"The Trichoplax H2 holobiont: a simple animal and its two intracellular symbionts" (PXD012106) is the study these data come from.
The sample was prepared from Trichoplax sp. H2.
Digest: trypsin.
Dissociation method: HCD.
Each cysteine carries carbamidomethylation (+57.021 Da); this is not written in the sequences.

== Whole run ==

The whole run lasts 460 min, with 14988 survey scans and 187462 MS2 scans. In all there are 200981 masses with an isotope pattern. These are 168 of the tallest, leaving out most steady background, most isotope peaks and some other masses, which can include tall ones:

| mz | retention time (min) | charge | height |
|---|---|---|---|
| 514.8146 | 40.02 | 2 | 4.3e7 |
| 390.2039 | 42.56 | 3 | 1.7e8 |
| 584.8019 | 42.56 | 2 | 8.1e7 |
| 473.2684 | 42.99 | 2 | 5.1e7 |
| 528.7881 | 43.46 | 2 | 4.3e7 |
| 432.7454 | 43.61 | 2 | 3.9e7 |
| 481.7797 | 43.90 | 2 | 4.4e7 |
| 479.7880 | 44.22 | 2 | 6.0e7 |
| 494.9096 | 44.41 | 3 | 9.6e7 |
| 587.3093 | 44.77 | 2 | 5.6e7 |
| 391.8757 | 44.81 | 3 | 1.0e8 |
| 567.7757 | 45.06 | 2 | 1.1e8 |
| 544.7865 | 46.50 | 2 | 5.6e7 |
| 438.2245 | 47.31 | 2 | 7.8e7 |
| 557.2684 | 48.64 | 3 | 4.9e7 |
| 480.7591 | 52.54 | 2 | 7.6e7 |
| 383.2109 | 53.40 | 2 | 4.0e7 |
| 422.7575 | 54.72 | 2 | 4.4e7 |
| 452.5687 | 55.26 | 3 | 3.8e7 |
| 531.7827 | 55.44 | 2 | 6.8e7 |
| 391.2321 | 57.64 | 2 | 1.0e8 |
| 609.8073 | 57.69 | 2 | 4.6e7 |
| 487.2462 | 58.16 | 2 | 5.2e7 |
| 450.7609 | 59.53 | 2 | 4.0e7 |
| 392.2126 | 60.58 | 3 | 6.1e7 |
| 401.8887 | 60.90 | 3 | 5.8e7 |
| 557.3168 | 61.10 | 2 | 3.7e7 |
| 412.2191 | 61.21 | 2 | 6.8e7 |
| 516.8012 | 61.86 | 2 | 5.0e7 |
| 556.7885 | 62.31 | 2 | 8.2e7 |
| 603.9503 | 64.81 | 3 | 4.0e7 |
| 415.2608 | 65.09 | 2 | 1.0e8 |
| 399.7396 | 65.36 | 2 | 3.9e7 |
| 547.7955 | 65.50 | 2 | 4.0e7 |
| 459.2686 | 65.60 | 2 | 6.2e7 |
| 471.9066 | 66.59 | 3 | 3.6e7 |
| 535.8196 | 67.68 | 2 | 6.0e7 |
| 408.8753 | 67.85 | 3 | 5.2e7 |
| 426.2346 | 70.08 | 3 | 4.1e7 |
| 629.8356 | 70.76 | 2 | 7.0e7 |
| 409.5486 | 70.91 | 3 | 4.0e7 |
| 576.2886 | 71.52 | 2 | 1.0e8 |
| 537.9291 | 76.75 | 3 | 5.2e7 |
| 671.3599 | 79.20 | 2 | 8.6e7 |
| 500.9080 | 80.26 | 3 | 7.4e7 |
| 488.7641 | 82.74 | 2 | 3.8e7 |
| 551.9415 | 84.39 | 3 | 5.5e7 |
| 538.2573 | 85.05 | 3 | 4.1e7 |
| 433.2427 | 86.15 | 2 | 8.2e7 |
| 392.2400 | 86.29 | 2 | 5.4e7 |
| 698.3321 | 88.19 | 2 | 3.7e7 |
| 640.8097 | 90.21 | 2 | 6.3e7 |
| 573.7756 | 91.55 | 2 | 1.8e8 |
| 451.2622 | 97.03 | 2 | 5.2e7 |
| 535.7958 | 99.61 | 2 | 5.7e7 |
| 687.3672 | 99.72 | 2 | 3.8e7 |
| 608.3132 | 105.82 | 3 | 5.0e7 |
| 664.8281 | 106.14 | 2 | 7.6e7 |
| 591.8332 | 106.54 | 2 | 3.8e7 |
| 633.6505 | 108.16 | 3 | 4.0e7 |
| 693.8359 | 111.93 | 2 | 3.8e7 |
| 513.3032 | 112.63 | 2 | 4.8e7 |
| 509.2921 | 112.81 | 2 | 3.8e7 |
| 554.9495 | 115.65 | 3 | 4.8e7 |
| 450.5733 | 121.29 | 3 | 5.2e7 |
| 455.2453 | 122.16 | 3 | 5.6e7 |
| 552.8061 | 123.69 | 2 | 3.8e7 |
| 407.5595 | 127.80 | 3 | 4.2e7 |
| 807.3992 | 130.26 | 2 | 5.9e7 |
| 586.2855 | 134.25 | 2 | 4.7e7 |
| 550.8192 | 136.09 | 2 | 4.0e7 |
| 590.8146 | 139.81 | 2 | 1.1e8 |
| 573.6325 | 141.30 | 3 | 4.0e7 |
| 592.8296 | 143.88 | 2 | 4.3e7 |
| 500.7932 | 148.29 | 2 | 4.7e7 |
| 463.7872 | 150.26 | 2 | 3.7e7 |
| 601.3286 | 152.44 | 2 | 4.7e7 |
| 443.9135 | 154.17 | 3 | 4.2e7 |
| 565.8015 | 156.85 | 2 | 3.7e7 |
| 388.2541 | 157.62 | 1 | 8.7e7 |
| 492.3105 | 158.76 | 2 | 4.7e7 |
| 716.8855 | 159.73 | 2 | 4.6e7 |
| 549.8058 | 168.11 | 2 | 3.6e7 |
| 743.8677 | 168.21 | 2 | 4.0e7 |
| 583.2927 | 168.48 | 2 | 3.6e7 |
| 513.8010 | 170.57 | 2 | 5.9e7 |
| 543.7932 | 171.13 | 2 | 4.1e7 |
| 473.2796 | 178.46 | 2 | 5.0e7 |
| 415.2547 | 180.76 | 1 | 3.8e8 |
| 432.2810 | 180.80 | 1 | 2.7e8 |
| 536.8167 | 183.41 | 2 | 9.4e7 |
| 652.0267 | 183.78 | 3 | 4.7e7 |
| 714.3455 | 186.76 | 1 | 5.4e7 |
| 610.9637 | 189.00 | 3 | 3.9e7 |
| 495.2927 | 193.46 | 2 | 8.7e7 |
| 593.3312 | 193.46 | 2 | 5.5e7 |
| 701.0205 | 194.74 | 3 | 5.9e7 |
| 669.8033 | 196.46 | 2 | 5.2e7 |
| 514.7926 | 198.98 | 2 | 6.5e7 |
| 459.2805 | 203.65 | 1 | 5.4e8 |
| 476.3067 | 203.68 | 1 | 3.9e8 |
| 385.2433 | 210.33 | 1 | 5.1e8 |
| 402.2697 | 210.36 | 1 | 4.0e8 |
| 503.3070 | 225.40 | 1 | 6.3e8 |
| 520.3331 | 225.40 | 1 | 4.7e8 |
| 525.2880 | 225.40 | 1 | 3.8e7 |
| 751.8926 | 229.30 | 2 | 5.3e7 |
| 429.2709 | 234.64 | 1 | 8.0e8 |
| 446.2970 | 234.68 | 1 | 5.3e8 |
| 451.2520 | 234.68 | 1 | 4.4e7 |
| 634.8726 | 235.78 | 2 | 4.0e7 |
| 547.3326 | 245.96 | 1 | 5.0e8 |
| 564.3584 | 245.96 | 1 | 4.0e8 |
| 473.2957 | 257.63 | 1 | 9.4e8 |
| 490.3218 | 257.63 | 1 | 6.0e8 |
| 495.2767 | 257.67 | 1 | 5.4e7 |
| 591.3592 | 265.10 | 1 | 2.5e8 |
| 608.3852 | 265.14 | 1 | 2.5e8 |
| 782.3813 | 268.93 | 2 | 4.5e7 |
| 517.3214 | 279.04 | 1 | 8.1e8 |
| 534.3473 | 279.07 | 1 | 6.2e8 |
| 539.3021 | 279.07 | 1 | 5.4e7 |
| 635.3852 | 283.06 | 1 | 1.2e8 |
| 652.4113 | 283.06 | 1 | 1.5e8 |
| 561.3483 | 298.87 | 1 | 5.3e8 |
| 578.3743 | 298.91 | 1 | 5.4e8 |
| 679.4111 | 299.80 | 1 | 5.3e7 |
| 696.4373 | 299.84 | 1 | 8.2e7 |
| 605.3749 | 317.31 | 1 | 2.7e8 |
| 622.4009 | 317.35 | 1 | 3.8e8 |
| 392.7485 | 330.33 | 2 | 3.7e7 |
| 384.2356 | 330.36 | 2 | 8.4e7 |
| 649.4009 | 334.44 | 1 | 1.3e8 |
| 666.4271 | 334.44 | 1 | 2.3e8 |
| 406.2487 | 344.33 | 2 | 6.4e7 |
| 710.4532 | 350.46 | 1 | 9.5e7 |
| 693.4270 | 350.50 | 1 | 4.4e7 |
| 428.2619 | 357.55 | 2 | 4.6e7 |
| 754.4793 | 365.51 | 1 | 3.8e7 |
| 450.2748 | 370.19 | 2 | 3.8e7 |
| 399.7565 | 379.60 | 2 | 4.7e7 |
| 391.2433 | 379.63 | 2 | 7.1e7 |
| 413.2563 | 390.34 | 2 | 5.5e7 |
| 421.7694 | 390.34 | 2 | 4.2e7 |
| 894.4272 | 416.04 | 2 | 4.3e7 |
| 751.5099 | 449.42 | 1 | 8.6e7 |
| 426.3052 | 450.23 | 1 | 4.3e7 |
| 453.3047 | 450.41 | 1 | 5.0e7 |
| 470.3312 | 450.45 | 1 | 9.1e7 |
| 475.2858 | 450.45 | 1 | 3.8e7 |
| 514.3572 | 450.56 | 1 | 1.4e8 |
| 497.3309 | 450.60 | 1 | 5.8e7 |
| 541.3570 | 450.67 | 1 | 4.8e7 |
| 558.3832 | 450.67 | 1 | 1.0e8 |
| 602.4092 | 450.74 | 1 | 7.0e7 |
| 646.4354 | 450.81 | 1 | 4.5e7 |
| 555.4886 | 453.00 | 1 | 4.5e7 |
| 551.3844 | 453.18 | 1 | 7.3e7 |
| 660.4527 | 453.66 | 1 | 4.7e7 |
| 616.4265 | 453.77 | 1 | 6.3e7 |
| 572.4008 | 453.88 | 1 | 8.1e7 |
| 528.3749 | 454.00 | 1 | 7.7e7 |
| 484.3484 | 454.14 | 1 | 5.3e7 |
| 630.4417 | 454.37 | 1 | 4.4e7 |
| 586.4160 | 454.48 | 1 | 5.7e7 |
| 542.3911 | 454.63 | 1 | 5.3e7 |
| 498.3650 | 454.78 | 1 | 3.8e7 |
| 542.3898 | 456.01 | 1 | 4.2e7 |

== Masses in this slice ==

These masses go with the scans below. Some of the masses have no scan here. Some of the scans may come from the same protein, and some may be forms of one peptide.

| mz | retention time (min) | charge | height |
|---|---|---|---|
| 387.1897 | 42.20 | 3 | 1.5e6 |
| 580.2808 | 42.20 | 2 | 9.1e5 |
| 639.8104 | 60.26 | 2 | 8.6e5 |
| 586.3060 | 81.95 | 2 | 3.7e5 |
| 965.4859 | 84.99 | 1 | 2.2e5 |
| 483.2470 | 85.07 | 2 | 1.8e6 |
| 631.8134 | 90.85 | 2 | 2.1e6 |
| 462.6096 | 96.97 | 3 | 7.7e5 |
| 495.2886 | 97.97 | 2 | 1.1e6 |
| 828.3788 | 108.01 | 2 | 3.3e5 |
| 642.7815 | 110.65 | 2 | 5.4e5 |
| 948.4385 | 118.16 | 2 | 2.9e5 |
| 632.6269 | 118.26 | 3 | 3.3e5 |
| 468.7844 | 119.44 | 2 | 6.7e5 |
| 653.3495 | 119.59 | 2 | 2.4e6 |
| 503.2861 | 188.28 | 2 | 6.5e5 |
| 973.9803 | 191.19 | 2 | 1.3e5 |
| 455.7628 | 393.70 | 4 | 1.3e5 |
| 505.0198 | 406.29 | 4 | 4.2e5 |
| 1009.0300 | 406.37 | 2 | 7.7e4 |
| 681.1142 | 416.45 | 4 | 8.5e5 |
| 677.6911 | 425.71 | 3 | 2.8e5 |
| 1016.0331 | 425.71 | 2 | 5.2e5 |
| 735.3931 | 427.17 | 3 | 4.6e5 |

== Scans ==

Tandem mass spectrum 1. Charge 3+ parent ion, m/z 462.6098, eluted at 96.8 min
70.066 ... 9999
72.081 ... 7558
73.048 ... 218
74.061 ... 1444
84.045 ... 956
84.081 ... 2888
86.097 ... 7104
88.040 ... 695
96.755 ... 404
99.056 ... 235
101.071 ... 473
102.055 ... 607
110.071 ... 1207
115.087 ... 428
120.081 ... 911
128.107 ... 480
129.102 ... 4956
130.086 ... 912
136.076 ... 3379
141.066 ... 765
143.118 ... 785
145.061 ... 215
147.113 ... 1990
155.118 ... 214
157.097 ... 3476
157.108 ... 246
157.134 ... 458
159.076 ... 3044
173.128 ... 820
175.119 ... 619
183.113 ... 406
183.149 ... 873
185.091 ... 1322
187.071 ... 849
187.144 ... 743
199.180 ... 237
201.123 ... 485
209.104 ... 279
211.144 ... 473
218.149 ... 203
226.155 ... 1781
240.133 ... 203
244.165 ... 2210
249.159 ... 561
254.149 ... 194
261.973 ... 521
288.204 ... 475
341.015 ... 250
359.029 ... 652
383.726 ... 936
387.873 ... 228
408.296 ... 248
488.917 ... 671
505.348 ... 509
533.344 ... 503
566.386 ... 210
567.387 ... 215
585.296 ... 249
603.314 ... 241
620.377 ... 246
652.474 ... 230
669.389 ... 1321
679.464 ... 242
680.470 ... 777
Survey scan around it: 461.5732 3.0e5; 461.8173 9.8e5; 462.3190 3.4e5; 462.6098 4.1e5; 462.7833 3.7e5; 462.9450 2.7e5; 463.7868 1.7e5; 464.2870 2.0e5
Top hit: SPPKPLPPIQSPK
P(correct): 99%
Labelled peaks:
- immonium P, 70.066
- y1^2, 74.061
- immonium Q-NH3, 84.045
- immonium K-NH3, 84.081
- immonium L/I, 86.097
- immonium Q, 101.071
- y1-H2O, 129.102
- y1-NH3, 130.086
- y1, 147.113
- a2, 157.097
- internal PL-CO, 183.149
- b2, 185.091
- internal PL, 211.144
- y2-H2O, 226.155
- y2, 244.165
- b5^2, 254.149
- y7^2, 383.726
- internal PPKPL, 533.344
- b6, 620.377
- y6, 669.389

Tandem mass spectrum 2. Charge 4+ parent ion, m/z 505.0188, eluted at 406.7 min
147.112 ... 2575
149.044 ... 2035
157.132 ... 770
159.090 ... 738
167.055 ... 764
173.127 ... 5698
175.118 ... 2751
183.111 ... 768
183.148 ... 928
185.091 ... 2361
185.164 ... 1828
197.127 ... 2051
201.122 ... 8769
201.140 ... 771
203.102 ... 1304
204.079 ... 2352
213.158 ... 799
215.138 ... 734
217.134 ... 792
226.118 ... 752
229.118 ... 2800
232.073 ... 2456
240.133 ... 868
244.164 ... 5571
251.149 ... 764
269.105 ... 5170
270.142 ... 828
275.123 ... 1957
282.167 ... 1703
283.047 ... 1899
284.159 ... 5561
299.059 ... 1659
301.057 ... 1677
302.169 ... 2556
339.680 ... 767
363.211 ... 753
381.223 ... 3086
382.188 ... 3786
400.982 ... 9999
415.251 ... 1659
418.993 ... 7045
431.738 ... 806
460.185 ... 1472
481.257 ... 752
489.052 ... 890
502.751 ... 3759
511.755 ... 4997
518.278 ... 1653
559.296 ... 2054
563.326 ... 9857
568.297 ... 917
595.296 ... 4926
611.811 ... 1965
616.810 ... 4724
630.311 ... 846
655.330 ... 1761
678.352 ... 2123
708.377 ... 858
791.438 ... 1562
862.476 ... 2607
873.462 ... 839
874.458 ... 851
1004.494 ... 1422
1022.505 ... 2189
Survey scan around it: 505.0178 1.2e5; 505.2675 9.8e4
Top hit: MHLVNISSICALDPYKR
P(correct): 90%
Labelled peaks:
- y1, 175.118
- b2, 269.105
- y4^2, 282.167
- y5^2, 339.680
- b3, 382.188
- y7^2, 431.738
- internal CALD, 460.185
- b4, 481.257
- y8-H2O^2, 502.751
- y8^2, 511.755
- y9-H2O^2, 559.296
- y4, 563.326
- y9^2, 568.297
- b5, 595.296
- y10^2, 611.811
- y11^2, 655.330
- y5, 678.352
- b6, 708.377
- y6, 791.438
- y7, 862.476
- y8-H2O, 1004.494
- y8, 1022.505

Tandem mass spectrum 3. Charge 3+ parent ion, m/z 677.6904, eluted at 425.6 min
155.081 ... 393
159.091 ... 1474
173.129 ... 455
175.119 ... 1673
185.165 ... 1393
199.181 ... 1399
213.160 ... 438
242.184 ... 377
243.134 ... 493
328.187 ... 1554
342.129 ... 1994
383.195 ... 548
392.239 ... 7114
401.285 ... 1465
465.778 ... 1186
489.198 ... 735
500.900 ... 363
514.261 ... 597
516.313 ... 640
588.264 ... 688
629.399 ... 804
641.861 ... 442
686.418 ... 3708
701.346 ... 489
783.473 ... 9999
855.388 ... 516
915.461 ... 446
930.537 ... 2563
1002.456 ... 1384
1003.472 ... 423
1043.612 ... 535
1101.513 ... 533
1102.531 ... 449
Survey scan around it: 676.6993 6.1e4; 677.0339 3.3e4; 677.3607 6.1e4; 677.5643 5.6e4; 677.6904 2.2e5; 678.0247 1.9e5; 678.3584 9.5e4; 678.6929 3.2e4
Top hit: VLDWPEDFVFPGLDILR
P(correct): 99%
Labelled peaks:
- internal PG, 155.081
- immonium W, 159.091
- y1, 175.119
- a2, 185.165
- b2, 213.160
- b3, 328.187
- internal PED, 342.129
- y7^2, 392.239
- y3, 401.285
- y8^2, 465.778
- internal PEDF, 489.198
- b4, 514.261
- y4, 516.313
- internal PEDFV, 588.264
- y5, 629.399
- y6, 686.418
- y7, 783.473
- b7, 855.388
- y8, 930.537
- b8, 1002.456
- b9, 1101.513

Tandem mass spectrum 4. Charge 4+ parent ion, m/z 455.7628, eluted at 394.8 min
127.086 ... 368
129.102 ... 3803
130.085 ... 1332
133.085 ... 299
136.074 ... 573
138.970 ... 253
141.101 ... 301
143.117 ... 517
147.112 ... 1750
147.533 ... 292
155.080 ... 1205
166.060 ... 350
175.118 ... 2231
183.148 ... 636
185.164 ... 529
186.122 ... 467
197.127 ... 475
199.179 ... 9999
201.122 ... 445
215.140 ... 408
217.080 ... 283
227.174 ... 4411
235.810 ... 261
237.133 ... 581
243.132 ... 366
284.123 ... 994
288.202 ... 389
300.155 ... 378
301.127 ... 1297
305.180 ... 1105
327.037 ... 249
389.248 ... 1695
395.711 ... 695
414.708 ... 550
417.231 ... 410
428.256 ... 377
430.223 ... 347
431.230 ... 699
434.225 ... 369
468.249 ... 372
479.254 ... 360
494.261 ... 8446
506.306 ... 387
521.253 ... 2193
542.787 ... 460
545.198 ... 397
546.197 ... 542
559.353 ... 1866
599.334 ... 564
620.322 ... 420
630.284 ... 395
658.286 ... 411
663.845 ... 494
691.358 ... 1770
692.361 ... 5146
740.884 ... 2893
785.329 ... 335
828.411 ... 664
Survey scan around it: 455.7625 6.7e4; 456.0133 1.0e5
Top hit: unassigned

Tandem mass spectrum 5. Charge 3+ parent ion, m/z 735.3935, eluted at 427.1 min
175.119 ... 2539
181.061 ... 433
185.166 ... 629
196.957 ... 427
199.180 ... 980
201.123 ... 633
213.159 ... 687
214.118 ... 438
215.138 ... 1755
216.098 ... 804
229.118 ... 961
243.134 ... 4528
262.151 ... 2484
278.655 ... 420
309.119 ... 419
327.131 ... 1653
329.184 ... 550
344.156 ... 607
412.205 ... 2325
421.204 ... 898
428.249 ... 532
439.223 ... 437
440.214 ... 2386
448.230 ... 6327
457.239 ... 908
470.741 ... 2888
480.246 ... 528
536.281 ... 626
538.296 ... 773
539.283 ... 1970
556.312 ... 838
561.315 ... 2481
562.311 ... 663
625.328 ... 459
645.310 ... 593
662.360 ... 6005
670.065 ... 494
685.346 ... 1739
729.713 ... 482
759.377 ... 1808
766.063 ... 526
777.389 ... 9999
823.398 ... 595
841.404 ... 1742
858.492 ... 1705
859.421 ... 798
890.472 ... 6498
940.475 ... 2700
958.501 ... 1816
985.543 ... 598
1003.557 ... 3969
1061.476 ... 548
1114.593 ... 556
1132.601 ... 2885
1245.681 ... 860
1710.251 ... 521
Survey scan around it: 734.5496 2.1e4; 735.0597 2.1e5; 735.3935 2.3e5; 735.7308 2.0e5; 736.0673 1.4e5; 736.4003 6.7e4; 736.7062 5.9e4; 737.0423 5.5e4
Top hit: QSQLVESSVLELIDTLWSR as its M+1 isotope
P(correct): 90%
Labelled peaks:
- y1, 175.119
- internal LV-CO, 185.166
- internal VE-CO, 201.123
- internal LV, 213.159
- internal TL, 215.138
- b2, 216.098
- internal VE, 229.118
- internal LE, 243.134
- y2, 262.151
- b3-NH3, 327.131
- internal SQL, 329.184
- b3, 344.156
- internal SQLV, 428.249
- b4-NH3, 440.214
- y3, 448.230
- b4, 457.239
- b5-H2O, 538.296
- b5-NH3, 539.283
- b5, 556.312
- y4, 561.315
- y5, 662.360
- b6, 685.346
- y6-H2O, 759.377
- y6, 777.389
- b8-H2O, 841.404
- b8, 859.421
- y7, 890.472
- b9-H2O, 940.475
- y8-H2O, 985.543
- y8, 1003.557
- y9-H2O, 1114.593
- y9, 1132.601
- y10, 1245.681

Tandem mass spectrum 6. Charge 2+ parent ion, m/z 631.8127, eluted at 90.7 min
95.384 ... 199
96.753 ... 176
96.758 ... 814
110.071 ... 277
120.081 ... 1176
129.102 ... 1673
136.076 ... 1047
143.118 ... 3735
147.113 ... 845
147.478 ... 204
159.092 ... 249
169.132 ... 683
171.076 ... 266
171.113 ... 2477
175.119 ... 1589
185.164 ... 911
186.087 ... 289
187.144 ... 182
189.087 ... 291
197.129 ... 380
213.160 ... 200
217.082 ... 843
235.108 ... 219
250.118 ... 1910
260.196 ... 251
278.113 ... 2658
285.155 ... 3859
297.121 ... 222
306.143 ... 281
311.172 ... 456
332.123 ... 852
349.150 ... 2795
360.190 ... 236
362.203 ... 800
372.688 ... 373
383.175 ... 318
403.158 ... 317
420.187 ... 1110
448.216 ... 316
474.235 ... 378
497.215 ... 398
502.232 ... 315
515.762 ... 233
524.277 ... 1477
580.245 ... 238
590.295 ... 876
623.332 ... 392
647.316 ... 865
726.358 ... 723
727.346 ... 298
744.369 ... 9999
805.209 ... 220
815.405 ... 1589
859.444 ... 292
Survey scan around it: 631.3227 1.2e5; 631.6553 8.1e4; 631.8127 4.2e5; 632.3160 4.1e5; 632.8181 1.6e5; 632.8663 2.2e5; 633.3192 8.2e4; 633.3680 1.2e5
Top hit: AVNYAPGPMNTK
P(correct): 99%
Labelled peaks:
- y1-H2O, 129.102
- immonium Y, 136.076
- a2, 143.118
- y1, 147.113
- b2, 171.113
- internal YA, 235.108
- internal NY-CO, 250.118
- internal NY, 278.113
- b3, 285.155
- internal NYA, 349.150
- y3, 362.203
- y7^2, 372.688
- internal PGPM, 383.175
- b4, 448.216
- internal PGPMN, 497.215
- b5-NH3, 502.232
- y5, 590.295
- y6, 647.316
- y7-H2O, 726.358
- y7-NH3, 727.346
- y7, 744.369
- y8, 815.405

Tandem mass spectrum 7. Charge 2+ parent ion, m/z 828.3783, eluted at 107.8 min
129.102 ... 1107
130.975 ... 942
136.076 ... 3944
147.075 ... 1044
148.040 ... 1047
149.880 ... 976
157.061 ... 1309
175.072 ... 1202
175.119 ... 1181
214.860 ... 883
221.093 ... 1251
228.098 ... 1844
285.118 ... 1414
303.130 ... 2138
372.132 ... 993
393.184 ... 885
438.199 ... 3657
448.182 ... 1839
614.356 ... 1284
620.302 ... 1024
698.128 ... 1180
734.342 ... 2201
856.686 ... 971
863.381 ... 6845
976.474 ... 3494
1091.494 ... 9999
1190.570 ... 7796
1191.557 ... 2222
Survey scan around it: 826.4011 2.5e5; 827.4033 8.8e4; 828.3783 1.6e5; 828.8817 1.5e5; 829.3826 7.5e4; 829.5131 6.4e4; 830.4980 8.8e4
Top hit: SSAGYVDIENTQSER
P(correct): 99%
Labelled peaks:
- immonium Y, 136.076
- a2, 147.075
- b2-H2O, 157.061
- b2, 175.072
- y1, 175.119
- internal GY, 221.093
- b3-H2O, 228.098
- b4-H2O, 285.118
- b4, 303.130
- b5-H2O, 448.182
- y5, 620.302
- y6, 734.342
- y7, 863.381
- y8, 976.474
- y9, 1091.494
- y10, 1190.570

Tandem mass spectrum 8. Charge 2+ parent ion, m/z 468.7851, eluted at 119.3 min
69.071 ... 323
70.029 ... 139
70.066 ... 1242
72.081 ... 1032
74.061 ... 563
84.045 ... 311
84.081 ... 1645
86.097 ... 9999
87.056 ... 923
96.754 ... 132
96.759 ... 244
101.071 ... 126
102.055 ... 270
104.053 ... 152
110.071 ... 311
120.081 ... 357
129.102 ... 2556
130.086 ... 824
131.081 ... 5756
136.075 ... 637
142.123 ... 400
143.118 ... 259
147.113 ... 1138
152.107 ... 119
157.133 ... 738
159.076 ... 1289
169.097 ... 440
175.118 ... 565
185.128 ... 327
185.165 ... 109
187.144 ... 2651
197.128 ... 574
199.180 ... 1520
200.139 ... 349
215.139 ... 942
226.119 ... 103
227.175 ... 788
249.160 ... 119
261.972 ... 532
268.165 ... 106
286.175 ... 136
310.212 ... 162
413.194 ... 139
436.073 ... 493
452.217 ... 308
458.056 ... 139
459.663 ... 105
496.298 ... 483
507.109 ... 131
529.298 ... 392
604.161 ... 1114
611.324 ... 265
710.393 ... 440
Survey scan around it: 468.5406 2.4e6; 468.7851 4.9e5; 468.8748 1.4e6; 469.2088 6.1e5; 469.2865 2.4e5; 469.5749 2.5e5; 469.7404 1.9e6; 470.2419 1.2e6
Top hit: LLVDALHR
P(correct): 95%
Labelled peaks:
- immonium V, 72.081
- immonium L/I, 86.097
- immonium H, 110.071
- y1, 175.118
- a2, 199.180
- b2, 227.175
- y4, 496.298
- y5, 611.324
- y6, 710.393

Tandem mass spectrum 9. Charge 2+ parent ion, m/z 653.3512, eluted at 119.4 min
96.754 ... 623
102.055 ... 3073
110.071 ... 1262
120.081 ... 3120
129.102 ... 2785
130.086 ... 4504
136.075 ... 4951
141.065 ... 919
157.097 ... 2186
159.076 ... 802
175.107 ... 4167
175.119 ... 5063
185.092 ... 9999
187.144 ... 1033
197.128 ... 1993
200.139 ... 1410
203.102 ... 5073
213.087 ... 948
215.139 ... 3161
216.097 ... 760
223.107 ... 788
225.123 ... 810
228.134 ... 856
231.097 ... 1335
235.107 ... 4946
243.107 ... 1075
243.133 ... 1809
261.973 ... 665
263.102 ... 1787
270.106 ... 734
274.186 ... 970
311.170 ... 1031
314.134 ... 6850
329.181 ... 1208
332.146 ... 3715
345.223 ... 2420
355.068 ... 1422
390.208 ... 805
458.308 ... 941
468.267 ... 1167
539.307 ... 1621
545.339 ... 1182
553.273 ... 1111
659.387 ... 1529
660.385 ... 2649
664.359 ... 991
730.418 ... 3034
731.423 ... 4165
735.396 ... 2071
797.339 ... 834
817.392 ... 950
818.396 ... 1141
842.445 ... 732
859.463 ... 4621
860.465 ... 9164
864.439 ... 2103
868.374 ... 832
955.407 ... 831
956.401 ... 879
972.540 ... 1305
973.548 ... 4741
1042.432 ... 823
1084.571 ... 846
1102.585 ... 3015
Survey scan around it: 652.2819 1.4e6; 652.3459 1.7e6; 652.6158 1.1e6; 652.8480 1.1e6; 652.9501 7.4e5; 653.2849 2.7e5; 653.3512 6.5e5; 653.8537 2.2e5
Top hit: LTNLEASSTLTR
P(correct): 90%
Labelled peaks:
- immonium E, 102.055
- y1, 175.119
- a2, 187.144
- b2-H2O, 197.128
- b2, 215.139
- b3-H2O, 311.170
- b3, 329.181
- y6, 664.359
- y7, 735.396
- y8, 864.439
Probable second peptide in the scan: TTEIEANSIAVR, charge 2, m/z 652.35; its peaks: b2 203.102, y2 274.186, b3 332.146, y3 345.223, y4 458.308, y5 545.339, y7 730.418, y8 859.463, y9 972.540

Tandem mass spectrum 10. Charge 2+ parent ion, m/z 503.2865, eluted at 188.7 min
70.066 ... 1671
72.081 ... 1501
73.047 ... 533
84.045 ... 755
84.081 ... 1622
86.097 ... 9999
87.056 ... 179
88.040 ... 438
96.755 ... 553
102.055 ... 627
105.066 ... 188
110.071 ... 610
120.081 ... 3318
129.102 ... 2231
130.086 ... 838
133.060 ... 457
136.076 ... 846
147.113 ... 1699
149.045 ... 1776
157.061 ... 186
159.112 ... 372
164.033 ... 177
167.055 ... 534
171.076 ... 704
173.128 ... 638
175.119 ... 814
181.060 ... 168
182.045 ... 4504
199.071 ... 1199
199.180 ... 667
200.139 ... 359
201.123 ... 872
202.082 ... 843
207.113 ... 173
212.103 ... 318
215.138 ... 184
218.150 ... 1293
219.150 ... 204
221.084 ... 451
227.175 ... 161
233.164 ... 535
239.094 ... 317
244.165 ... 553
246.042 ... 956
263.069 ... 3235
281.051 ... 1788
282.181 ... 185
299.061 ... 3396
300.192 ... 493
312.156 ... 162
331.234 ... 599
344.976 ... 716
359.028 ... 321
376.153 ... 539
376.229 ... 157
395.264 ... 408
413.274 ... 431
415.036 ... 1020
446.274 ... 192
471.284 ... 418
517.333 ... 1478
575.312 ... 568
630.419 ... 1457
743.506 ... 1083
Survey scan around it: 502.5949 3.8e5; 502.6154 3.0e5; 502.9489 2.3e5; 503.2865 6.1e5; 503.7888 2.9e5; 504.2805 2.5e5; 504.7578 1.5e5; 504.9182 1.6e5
Top hit: DM[Oxidation]LISVIAK
P(correct): 99%
Labelled peaks:
- immonium V, 72.081
- immonium K-NH3, 84.081
- immonium L/I, 86.097
- a1, 88.040
- y1-H2O, 129.102
- y1-NH3, 130.086
- y1, 147.113
- b2-CH4SO, 199.071
- y2-H2O, 200.139
- y2-NH3, 201.123
- y2, 218.150
- b2, 263.069
- internal ISV-H2O, 282.181
- internal ISV, 300.192
- b3-CH4SO, 312.156
- y3, 331.234
- b3, 376.153
- y4-NH3, 413.274
- precursor-CH4SO^2, 471.284
- y5, 517.333
- y6, 630.419
- y7, 743.506

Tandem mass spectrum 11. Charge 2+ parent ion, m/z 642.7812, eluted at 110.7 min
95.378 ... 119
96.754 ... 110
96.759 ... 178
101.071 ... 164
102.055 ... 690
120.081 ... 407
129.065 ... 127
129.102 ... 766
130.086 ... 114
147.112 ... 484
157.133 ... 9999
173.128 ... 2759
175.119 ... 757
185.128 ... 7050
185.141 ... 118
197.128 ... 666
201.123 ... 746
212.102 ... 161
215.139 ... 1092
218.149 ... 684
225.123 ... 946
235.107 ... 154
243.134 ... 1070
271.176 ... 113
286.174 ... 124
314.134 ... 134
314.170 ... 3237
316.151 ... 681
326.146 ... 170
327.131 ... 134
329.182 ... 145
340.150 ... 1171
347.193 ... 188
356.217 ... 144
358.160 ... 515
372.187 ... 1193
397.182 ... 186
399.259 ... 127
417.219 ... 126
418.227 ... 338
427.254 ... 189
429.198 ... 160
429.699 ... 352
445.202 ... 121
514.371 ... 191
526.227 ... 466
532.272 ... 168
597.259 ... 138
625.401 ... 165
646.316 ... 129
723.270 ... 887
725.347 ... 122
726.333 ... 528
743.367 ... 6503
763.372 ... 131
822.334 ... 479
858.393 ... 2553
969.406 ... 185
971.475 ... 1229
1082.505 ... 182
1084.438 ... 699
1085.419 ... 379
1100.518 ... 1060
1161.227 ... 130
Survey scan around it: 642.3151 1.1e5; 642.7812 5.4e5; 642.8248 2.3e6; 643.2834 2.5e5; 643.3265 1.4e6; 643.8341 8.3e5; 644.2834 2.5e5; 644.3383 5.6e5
Top hit: TVDFVSCGEDR
P(correct): 90%
Labelled peaks:
- immonium E, 102.055
- immonium F, 120.081
- a2, 173.128
- y1, 175.119
- b2, 201.123
- b3, 316.151
- b4-H2O, 445.202
- y6, 723.270
- y7, 822.334
- y8, 969.406
- y9, 1084.438

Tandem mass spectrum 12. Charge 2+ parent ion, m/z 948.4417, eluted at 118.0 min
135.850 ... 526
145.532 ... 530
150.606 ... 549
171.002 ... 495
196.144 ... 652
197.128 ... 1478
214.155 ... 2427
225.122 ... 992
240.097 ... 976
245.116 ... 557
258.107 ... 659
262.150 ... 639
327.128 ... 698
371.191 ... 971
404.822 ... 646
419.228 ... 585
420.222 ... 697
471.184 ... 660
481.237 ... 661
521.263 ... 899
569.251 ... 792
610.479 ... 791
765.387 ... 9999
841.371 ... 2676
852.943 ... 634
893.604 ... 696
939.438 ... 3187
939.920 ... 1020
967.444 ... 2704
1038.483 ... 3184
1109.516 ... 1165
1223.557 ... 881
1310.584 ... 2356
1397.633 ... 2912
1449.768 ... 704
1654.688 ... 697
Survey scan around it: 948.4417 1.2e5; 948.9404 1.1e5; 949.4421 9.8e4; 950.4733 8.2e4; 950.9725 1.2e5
Top hit: QIEQSSNAASDPFTGTSR
P(correct): 99%
Labelled peaks:
- a2, 214.155
- b2-NH3, 225.122
- internal EQ-H2O, 240.097
- internal EQ, 258.107
- y2, 262.150
- b3, 371.191
- y4, 420.222
- b4-H2O, 481.237
- y5, 521.263
- b5-NH3, 569.251
- y7, 765.387
- b8-NH3, 841.371
- precursor-H2O^2, 939.438
- precursor-NH3^2, 939.920
- y9, 967.444
- y10, 1038.483
- y11, 1109.516
- y12, 1223.557
- y13, 1310.584
- y14, 1397.633

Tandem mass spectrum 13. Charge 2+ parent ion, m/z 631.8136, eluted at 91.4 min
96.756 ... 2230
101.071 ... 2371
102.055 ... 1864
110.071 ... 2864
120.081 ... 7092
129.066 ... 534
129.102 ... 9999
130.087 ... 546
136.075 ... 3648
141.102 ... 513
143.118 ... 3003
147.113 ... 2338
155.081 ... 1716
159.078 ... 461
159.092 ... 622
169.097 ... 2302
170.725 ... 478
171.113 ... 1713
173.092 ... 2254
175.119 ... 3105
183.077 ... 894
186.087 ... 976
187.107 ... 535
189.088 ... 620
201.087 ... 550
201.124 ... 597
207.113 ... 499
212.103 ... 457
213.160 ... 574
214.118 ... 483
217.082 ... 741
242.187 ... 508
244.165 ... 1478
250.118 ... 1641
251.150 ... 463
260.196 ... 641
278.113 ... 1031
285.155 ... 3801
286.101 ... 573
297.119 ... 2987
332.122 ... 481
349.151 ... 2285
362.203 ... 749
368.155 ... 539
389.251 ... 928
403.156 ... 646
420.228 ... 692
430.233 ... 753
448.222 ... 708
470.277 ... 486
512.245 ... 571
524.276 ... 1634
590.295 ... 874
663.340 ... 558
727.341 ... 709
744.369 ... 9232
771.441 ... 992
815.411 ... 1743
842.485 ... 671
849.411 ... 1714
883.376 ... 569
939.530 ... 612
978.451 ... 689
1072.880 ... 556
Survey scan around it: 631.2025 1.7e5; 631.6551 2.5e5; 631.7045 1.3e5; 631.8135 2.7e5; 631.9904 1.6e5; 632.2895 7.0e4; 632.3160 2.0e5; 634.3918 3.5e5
The same precursor as scan 6. Recurring here: scan 6's b2, b3, b4, y1, y3, y5, y7 and y8.
Top hit: AVNYAPGPMNTK
P(correct): 99%
Labelled peaks:
- y1-H2O, 129.102
- y1-NH3, 130.087
- immonium Y, 136.075
- a2, 143.118
- y1, 147.113
- b2, 171.113
- b3, 285.155
- internal NYA, 349.151
- y3, 362.203
- b4, 448.222
- y5, 590.295
- y7-NH3, 727.341
- y7, 744.369
- y8, 815.411

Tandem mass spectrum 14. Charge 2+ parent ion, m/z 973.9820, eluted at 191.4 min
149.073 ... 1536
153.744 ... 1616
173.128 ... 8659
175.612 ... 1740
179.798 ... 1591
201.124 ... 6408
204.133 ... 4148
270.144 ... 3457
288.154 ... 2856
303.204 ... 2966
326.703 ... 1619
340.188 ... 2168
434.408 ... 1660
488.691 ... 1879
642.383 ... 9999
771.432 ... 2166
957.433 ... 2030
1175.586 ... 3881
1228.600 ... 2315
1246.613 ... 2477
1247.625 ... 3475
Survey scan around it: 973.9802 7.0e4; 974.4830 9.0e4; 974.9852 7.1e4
Top hit: no confident match

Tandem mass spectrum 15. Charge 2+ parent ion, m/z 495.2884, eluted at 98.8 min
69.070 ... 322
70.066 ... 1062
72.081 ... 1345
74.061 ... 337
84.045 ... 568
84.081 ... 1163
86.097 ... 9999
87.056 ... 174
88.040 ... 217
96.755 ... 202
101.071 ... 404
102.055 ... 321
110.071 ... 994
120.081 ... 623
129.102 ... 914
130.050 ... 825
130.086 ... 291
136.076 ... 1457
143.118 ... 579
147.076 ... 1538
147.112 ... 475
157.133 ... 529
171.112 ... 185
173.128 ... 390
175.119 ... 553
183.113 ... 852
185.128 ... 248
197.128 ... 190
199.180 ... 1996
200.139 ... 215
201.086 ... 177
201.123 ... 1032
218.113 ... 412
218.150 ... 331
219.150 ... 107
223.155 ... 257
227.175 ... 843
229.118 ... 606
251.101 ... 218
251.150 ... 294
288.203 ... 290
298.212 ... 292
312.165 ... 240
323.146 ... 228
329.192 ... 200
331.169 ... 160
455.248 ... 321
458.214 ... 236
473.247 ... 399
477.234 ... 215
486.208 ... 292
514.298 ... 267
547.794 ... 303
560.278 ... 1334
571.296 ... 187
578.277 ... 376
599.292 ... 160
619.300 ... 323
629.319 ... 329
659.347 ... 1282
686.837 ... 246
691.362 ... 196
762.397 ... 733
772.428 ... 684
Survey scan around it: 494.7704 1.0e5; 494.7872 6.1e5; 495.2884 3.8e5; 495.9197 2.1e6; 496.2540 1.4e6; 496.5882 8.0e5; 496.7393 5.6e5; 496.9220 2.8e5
Top hit: IIALTGSDAK as its M+1 isotope
P(correct): 85%
Not ruled out: DMLISVIAK [10%]
Another sequence also explains some of the peaks.
Labelled peaks (top candidate):
- immonium T, 74.061
- immonium K-NH3, 84.081
- immonium L/I, 86.097
- immonium D, 88.040
- y1-H2O, 129.102
- y1-NH3, 130.086
- y1, 147.112
- internal IA-CO, 157.133
- internal IA, 185.128
- a2, 199.180
- y2-H2O, 200.139
- y2-NH3, 201.123
- y2, 218.150
- b2, 227.175
- b3, 298.212
- y5, 477.234
- y6, 578.277
- y7, 691.362
- y8, 762.397
Probable second peptide in the scan: LDYGQHIVSGSPGR, charge 3, m/z 495.92; its peaks: y1 175.119, b2 229.118, y3 329.192, y5 473.247, y6 560.278, y7 659.347, y8 772.428

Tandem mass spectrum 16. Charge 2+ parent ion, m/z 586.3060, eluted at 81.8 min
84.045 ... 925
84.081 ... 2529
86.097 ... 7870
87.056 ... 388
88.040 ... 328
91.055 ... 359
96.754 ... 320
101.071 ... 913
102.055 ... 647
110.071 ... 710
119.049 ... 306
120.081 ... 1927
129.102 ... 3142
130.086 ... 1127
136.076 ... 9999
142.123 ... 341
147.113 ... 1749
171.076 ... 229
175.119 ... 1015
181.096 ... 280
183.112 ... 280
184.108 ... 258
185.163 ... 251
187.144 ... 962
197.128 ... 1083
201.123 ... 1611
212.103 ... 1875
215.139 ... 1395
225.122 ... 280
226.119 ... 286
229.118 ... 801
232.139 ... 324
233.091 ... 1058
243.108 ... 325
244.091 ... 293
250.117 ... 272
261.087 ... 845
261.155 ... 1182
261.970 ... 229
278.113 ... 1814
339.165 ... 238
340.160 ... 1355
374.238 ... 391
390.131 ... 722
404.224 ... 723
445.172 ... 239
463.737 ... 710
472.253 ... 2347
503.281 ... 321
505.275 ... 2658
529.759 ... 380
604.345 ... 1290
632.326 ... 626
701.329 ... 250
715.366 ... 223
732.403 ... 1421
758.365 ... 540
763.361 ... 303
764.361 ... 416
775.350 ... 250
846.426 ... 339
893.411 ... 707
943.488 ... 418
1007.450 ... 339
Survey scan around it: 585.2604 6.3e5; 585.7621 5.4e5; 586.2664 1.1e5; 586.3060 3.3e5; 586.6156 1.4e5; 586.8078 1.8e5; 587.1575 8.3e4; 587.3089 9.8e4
Top hit: IDPNQVTATGR
P(correct): 99%
Labelled peaks:
- immonium Q-NH3, 84.045
- immonium L/I, 86.097
- immonium N, 87.056
- immonium D, 88.040
- immonium Q, 101.071
- y1, 175.119
- a2, 201.123
- b2, 229.118
- y2, 232.139
- internal PNQ, 340.160
- y4, 404.224
- y9-NH3^2, 463.737
- y9^2, 472.253
- y5, 505.275
- y10^2, 529.759
- y6, 604.345
- y7-NH3, 715.366
- y7, 732.403
- y8, 846.426
- y9, 943.488

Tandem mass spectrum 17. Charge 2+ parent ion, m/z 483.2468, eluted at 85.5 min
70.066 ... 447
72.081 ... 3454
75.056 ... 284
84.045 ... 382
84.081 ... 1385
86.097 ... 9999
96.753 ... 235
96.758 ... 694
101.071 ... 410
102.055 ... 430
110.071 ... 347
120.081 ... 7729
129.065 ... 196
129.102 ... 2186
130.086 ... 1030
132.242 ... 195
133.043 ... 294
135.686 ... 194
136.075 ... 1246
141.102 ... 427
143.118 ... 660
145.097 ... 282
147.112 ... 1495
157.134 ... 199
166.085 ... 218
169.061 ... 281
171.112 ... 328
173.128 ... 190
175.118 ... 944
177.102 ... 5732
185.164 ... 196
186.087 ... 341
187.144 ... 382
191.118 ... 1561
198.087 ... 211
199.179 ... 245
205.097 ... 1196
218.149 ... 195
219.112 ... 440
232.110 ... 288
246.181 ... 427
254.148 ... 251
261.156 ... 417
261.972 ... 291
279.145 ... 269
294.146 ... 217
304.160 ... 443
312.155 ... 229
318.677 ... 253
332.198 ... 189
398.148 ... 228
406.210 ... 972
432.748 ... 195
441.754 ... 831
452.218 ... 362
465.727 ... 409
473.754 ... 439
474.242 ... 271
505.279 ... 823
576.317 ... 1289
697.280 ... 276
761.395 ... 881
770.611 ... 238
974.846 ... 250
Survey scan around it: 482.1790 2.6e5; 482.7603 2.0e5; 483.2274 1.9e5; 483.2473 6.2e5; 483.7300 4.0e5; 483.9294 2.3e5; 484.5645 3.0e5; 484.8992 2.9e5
Top hit: GFGQAVCVK
P(correct): 99%
Labelled peaks:
- immonium V, 72.081
- immonium Q-NH3, 84.045
- immonium K-NH3, 84.081
- immonium Q, 101.071
- immonium F, 120.081
- y1-H2O, 129.102
- y1-NH3, 130.086
- immonium C(cam), 133.043
- internal AV-CO, 143.118
- y1, 147.112
- internal AV, 171.112
- a2, 177.102
- internal GQ, 186.087
- b2, 205.097
- y2, 246.181
- y3, 406.210
- precursor-H2O^2, 474.242
- y4, 505.279
- y5, 576.317
- y7, 761.395

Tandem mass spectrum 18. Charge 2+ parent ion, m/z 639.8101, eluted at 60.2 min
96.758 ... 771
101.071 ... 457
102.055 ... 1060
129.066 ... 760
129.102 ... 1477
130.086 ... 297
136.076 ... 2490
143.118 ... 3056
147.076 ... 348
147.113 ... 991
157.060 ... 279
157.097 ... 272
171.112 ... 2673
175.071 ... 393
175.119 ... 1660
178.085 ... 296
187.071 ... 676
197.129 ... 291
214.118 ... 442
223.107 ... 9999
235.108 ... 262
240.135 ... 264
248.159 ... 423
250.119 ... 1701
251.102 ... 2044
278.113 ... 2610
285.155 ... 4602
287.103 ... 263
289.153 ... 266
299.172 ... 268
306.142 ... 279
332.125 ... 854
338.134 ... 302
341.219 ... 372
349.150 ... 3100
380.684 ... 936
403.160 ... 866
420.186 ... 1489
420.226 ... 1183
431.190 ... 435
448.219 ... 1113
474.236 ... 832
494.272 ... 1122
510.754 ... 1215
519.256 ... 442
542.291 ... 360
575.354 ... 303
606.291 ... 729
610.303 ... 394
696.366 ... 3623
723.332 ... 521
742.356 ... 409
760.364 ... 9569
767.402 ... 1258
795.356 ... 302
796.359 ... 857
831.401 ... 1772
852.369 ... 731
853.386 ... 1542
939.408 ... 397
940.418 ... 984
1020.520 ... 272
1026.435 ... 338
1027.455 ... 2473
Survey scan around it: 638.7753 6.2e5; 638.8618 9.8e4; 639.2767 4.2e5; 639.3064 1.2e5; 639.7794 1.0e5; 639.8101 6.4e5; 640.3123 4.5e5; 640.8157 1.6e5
Against scan 13, this peptide measures about 15.99 Da heavier. The peaks in common include scan 13's b2, b3, b4 and y1. Shifted by that mass: scan 13's y5 to 606.291, y7 to 760.364, y8 to 831.401.
Top hit: AVNYAPGPM[Oxidation]NTK
P(correct): 99%
Labelled peaks:
- y1-H2O, 129.102
- y1-NH3, 130.086
- immonium Y, 136.076
- a2, 143.118
- y1, 147.113
- b2, 171.112
- y2, 248.159
- b3, 285.155
- internal NYA, 349.150
- y7^2, 380.684
- a4, 420.226
- b4-NH3, 431.190
- b4, 448.219
- b5, 519.256
- y5-CH4SO, 542.291
- y5, 606.291
- y7-CH4SO, 696.366
- y7-H2O, 742.356
- y7, 760.364
- y8-CH4SO, 767.402
- y8, 831.401

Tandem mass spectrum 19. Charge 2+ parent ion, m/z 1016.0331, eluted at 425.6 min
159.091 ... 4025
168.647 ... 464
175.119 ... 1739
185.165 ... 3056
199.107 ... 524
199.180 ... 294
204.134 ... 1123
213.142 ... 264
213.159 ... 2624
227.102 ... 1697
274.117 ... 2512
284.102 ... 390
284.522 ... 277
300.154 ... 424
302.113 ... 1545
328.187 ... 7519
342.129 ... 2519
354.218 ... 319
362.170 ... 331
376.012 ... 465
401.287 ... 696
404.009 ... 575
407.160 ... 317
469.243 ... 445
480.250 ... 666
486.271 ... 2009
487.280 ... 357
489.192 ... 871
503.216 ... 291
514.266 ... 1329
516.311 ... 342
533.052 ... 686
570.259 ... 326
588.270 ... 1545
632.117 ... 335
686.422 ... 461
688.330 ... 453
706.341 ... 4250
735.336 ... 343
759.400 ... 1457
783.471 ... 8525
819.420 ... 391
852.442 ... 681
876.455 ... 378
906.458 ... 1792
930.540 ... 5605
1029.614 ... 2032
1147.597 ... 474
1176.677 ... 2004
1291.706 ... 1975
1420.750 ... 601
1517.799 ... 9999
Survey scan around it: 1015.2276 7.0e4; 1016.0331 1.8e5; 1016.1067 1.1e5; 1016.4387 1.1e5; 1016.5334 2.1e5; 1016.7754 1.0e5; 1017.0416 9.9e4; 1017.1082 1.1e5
Same neutral mass as scan 3, in a different charge state and at about the same time. The peaks in common include scan 3's b3, b4, y1, y3, y4, y6, y7 and y8.
Top hit: VLDWPEDFVFPGLDILR
P(correct): 99%
Labelled peaks:
- immonium W, 159.091
- y1, 175.119
- a2, 185.165
- internal PE-CO, 199.107
- b2, 213.159
- internal PE, 227.102
- internal DW-CO, 274.117
- internal DW, 302.113
- b3, 328.187
- internal PED, 342.129
- internal DFV, 362.170
- y3, 401.287
- a4, 486.271
- b4, 514.266
- y4, 516.311
- internal PEDFV, 588.270
- y6, 686.422
- internal PEDFVF, 735.336
- y13^2, 759.400
- y7, 783.471
- y14^2, 852.442
- y8, 930.540
- y9, 1029.614
- y10, 1176.677
- y11, 1291.706
- y12, 1420.750
- y13, 1517.799

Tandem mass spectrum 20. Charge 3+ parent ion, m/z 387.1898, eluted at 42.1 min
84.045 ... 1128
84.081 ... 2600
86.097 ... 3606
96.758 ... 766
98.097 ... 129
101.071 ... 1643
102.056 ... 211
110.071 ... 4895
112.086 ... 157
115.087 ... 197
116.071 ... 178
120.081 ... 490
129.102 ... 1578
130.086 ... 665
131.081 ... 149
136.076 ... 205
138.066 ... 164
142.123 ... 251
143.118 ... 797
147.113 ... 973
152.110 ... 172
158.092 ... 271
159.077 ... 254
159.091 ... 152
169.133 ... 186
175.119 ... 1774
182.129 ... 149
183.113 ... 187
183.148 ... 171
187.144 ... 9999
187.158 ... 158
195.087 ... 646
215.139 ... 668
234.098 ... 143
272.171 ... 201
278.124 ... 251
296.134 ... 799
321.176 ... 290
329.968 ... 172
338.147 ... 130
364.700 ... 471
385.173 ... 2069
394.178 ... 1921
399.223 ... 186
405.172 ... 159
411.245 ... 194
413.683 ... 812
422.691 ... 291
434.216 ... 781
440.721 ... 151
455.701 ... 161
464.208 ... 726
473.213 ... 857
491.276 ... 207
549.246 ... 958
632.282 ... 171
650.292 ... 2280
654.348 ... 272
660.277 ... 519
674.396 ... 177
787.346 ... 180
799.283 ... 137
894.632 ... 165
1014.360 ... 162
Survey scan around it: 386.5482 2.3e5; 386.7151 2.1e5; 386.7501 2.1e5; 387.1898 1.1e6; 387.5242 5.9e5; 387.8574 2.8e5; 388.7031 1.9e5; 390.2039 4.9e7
Top hit: TLTGHTDCVR
P(correct): 99%
Labelled peaks:
- immonium L/I, 86.097
- immonium H, 110.071
- immonium R-NH3, 112.086
- internal TG-CO, 131.081
- y1-NH3, 158.092
- internal TG, 159.077
- y1, 175.119
- a2, 187.144
- internal GH, 195.087
- b2, 215.139
- internal TGH-H2O, 278.124
- internal TGH, 296.134
- y6-H2O^2, 385.173
- y6^2, 394.178
- y7-H2O^2, 413.683
- y7^2, 422.691
- y3, 434.216
- y8-H2O^2, 464.208
- y8^2, 473.213
- y4, 549.246
- y5-H2O, 632.282
- y5, 650.292
- y6, 787.346

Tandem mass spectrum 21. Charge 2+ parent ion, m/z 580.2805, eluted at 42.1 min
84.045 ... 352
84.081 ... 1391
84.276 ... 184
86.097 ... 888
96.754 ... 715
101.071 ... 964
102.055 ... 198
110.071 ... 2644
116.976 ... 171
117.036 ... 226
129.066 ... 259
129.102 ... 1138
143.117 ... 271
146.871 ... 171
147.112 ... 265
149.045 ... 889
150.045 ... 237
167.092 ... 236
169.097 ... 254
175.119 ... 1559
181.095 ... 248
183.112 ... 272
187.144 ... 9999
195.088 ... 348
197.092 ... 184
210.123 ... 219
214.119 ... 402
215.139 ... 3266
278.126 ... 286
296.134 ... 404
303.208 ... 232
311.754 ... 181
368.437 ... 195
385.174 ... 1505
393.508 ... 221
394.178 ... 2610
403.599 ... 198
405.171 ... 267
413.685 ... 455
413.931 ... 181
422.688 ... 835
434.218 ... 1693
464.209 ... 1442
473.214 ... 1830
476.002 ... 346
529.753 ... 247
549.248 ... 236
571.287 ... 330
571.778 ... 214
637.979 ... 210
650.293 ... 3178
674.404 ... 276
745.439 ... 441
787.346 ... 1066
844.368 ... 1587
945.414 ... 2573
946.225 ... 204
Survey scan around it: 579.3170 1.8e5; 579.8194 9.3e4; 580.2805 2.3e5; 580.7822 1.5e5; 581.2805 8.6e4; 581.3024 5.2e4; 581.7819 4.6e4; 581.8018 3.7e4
Same neutral mass as scan 20, at another charge and at about the same time. The peaks in common include that scan's y1, y3, y4, y5, y6, y6^2, y7^2 and y8^2.
Top hit: TLTGHTDCVR
P(correct): 99%
Labelled peaks:
- immonium L/I, 86.097
- immonium H, 110.071
- internal GH-CO, 167.092
- y1, 175.119
- a2, 187.144
- internal GH, 195.088
- b2, 215.139
- internal TGH-H2O, 278.126
- internal TGH, 296.134
- y6-H2O^2, 385.174
- y6^2, 394.178
- y7-H2O^2, 413.685
- y7^2, 422.688
- y3, 434.218
- y8-H2O^2, 464.209
- y8^2, 473.214
- y9^2, 529.753
- y4, 549.248
- precursor-NH3^2, 571.778
- y5, 650.293
- y6, 787.346
- y7, 844.368
- y8, 945.414

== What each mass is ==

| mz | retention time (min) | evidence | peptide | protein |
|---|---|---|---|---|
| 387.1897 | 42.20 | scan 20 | TLTGHTDCVR | Phospholipase A-2-activating protein (B3RNS1) |
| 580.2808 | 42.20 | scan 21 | TLTGHTDCVR | Phospholipase A-2-activating protein (B3RNS1) |
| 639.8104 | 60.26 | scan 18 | AVNYAPGPM[Oxidation]NTK | Sepiapterin reductase (B3S2B2) |
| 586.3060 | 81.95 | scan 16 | IDPNQVTATGR | Peripheral subunit-binding (PSBD) domain-containing protein (B3SAR0) |
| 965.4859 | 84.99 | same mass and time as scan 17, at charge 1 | GFGQAVCVK | Sepiapterin reductase (B3S2B2) |
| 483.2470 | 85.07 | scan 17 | GFGQAVCVK | Sepiapterin reductase (B3S2B2) |
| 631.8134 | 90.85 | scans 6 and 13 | AVNYAPGPMNTK | Sepiapterin reductase (B3S2B2) |
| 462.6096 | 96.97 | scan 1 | SPPKPLPPIQSPK | Peripheral subunit-binding (PSBD) domain-containing protein (B3SAR0) |
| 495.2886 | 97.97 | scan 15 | IIALTGSDAK as its M+1 isotope | Alanine--tRNA ligase (B3RVT0) |
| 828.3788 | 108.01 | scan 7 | SSAGYVDIENTQSER | Peripheral subunit-binding (PSBD) domain-containing protein (B3SAR0) |
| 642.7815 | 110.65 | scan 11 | TVDFVSCGEDR | Phospholipase A-2-activating protein (B3RNS1) |
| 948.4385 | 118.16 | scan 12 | QIEQSSNAASDPFTGTSR | Phospholipase A-2-activating protein (B3RNS1) |
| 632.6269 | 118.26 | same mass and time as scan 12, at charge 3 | QIEQSSNAASDPFTGTSR | Phospholipase A-2-activating protein (B3RNS1) |
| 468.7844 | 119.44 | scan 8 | LLVDALHR | Sepiapterin reductase (B3S2B2) |
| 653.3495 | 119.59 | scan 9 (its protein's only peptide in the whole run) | LTNLEASSTLTR | Sperm microtubule inner protein 1 C-terminal domain-containing protein (B3RI74) (rests on one peptide) |
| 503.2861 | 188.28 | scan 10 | DM[Oxidation]LISVIAK | Sepiapterin reductase (B3S2B2) |
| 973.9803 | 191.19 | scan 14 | unknown | - |
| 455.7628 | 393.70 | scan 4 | unknown | - |
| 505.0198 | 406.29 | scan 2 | MHLVNISSICALDPYKR | Sepiapterin reductase (B3S2B2) |
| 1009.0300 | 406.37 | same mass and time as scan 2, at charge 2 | MHLVNISSICALDPYKR | Sepiapterin reductase (B3S2B2) |
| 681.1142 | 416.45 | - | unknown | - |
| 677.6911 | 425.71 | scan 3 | VLDWPEDFVFPGLDILR | Phospholipase A-2-activating protein (B3RNS1) |
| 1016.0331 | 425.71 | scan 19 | VLDWPEDFVFPGLDILR | Phospholipase A-2-activating protein (B3RNS1) |
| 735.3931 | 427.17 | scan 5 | QSQLVESSVLELIDTLWSR as its M+1 isotope | - |

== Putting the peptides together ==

- Scans 1, 7 and 16: 3 peptides of Peripheral subunit-binding (PSBD) domain-containing protein (TRIADDRAFT_61347, B3SAR0, Trichoplax adhaerens). These scans cover residues 61-71, 101-113 and 128-142 of its 348 residues.
- Scans 2, 6, 8, 10, 13, 17 and 18: 5 peptides of Sepiapterin reductase (TRIADDRAFT_58441, B3S2B2, Trichoplax adhaerens). These scans cover residues 19-27, 151-167, 179-187 and 194-213 of its 241 residues.
- Scans 3, 11, 12, 19, 20 and 21: 4 peptides of Phospholipase A-2-activating protein (TRIADDRAFT_21530, B3RNS1, Trichoplax adhaerens). These scans cover residues 128-137, 187-197, 422-439 and 545-561 of its 629 residues.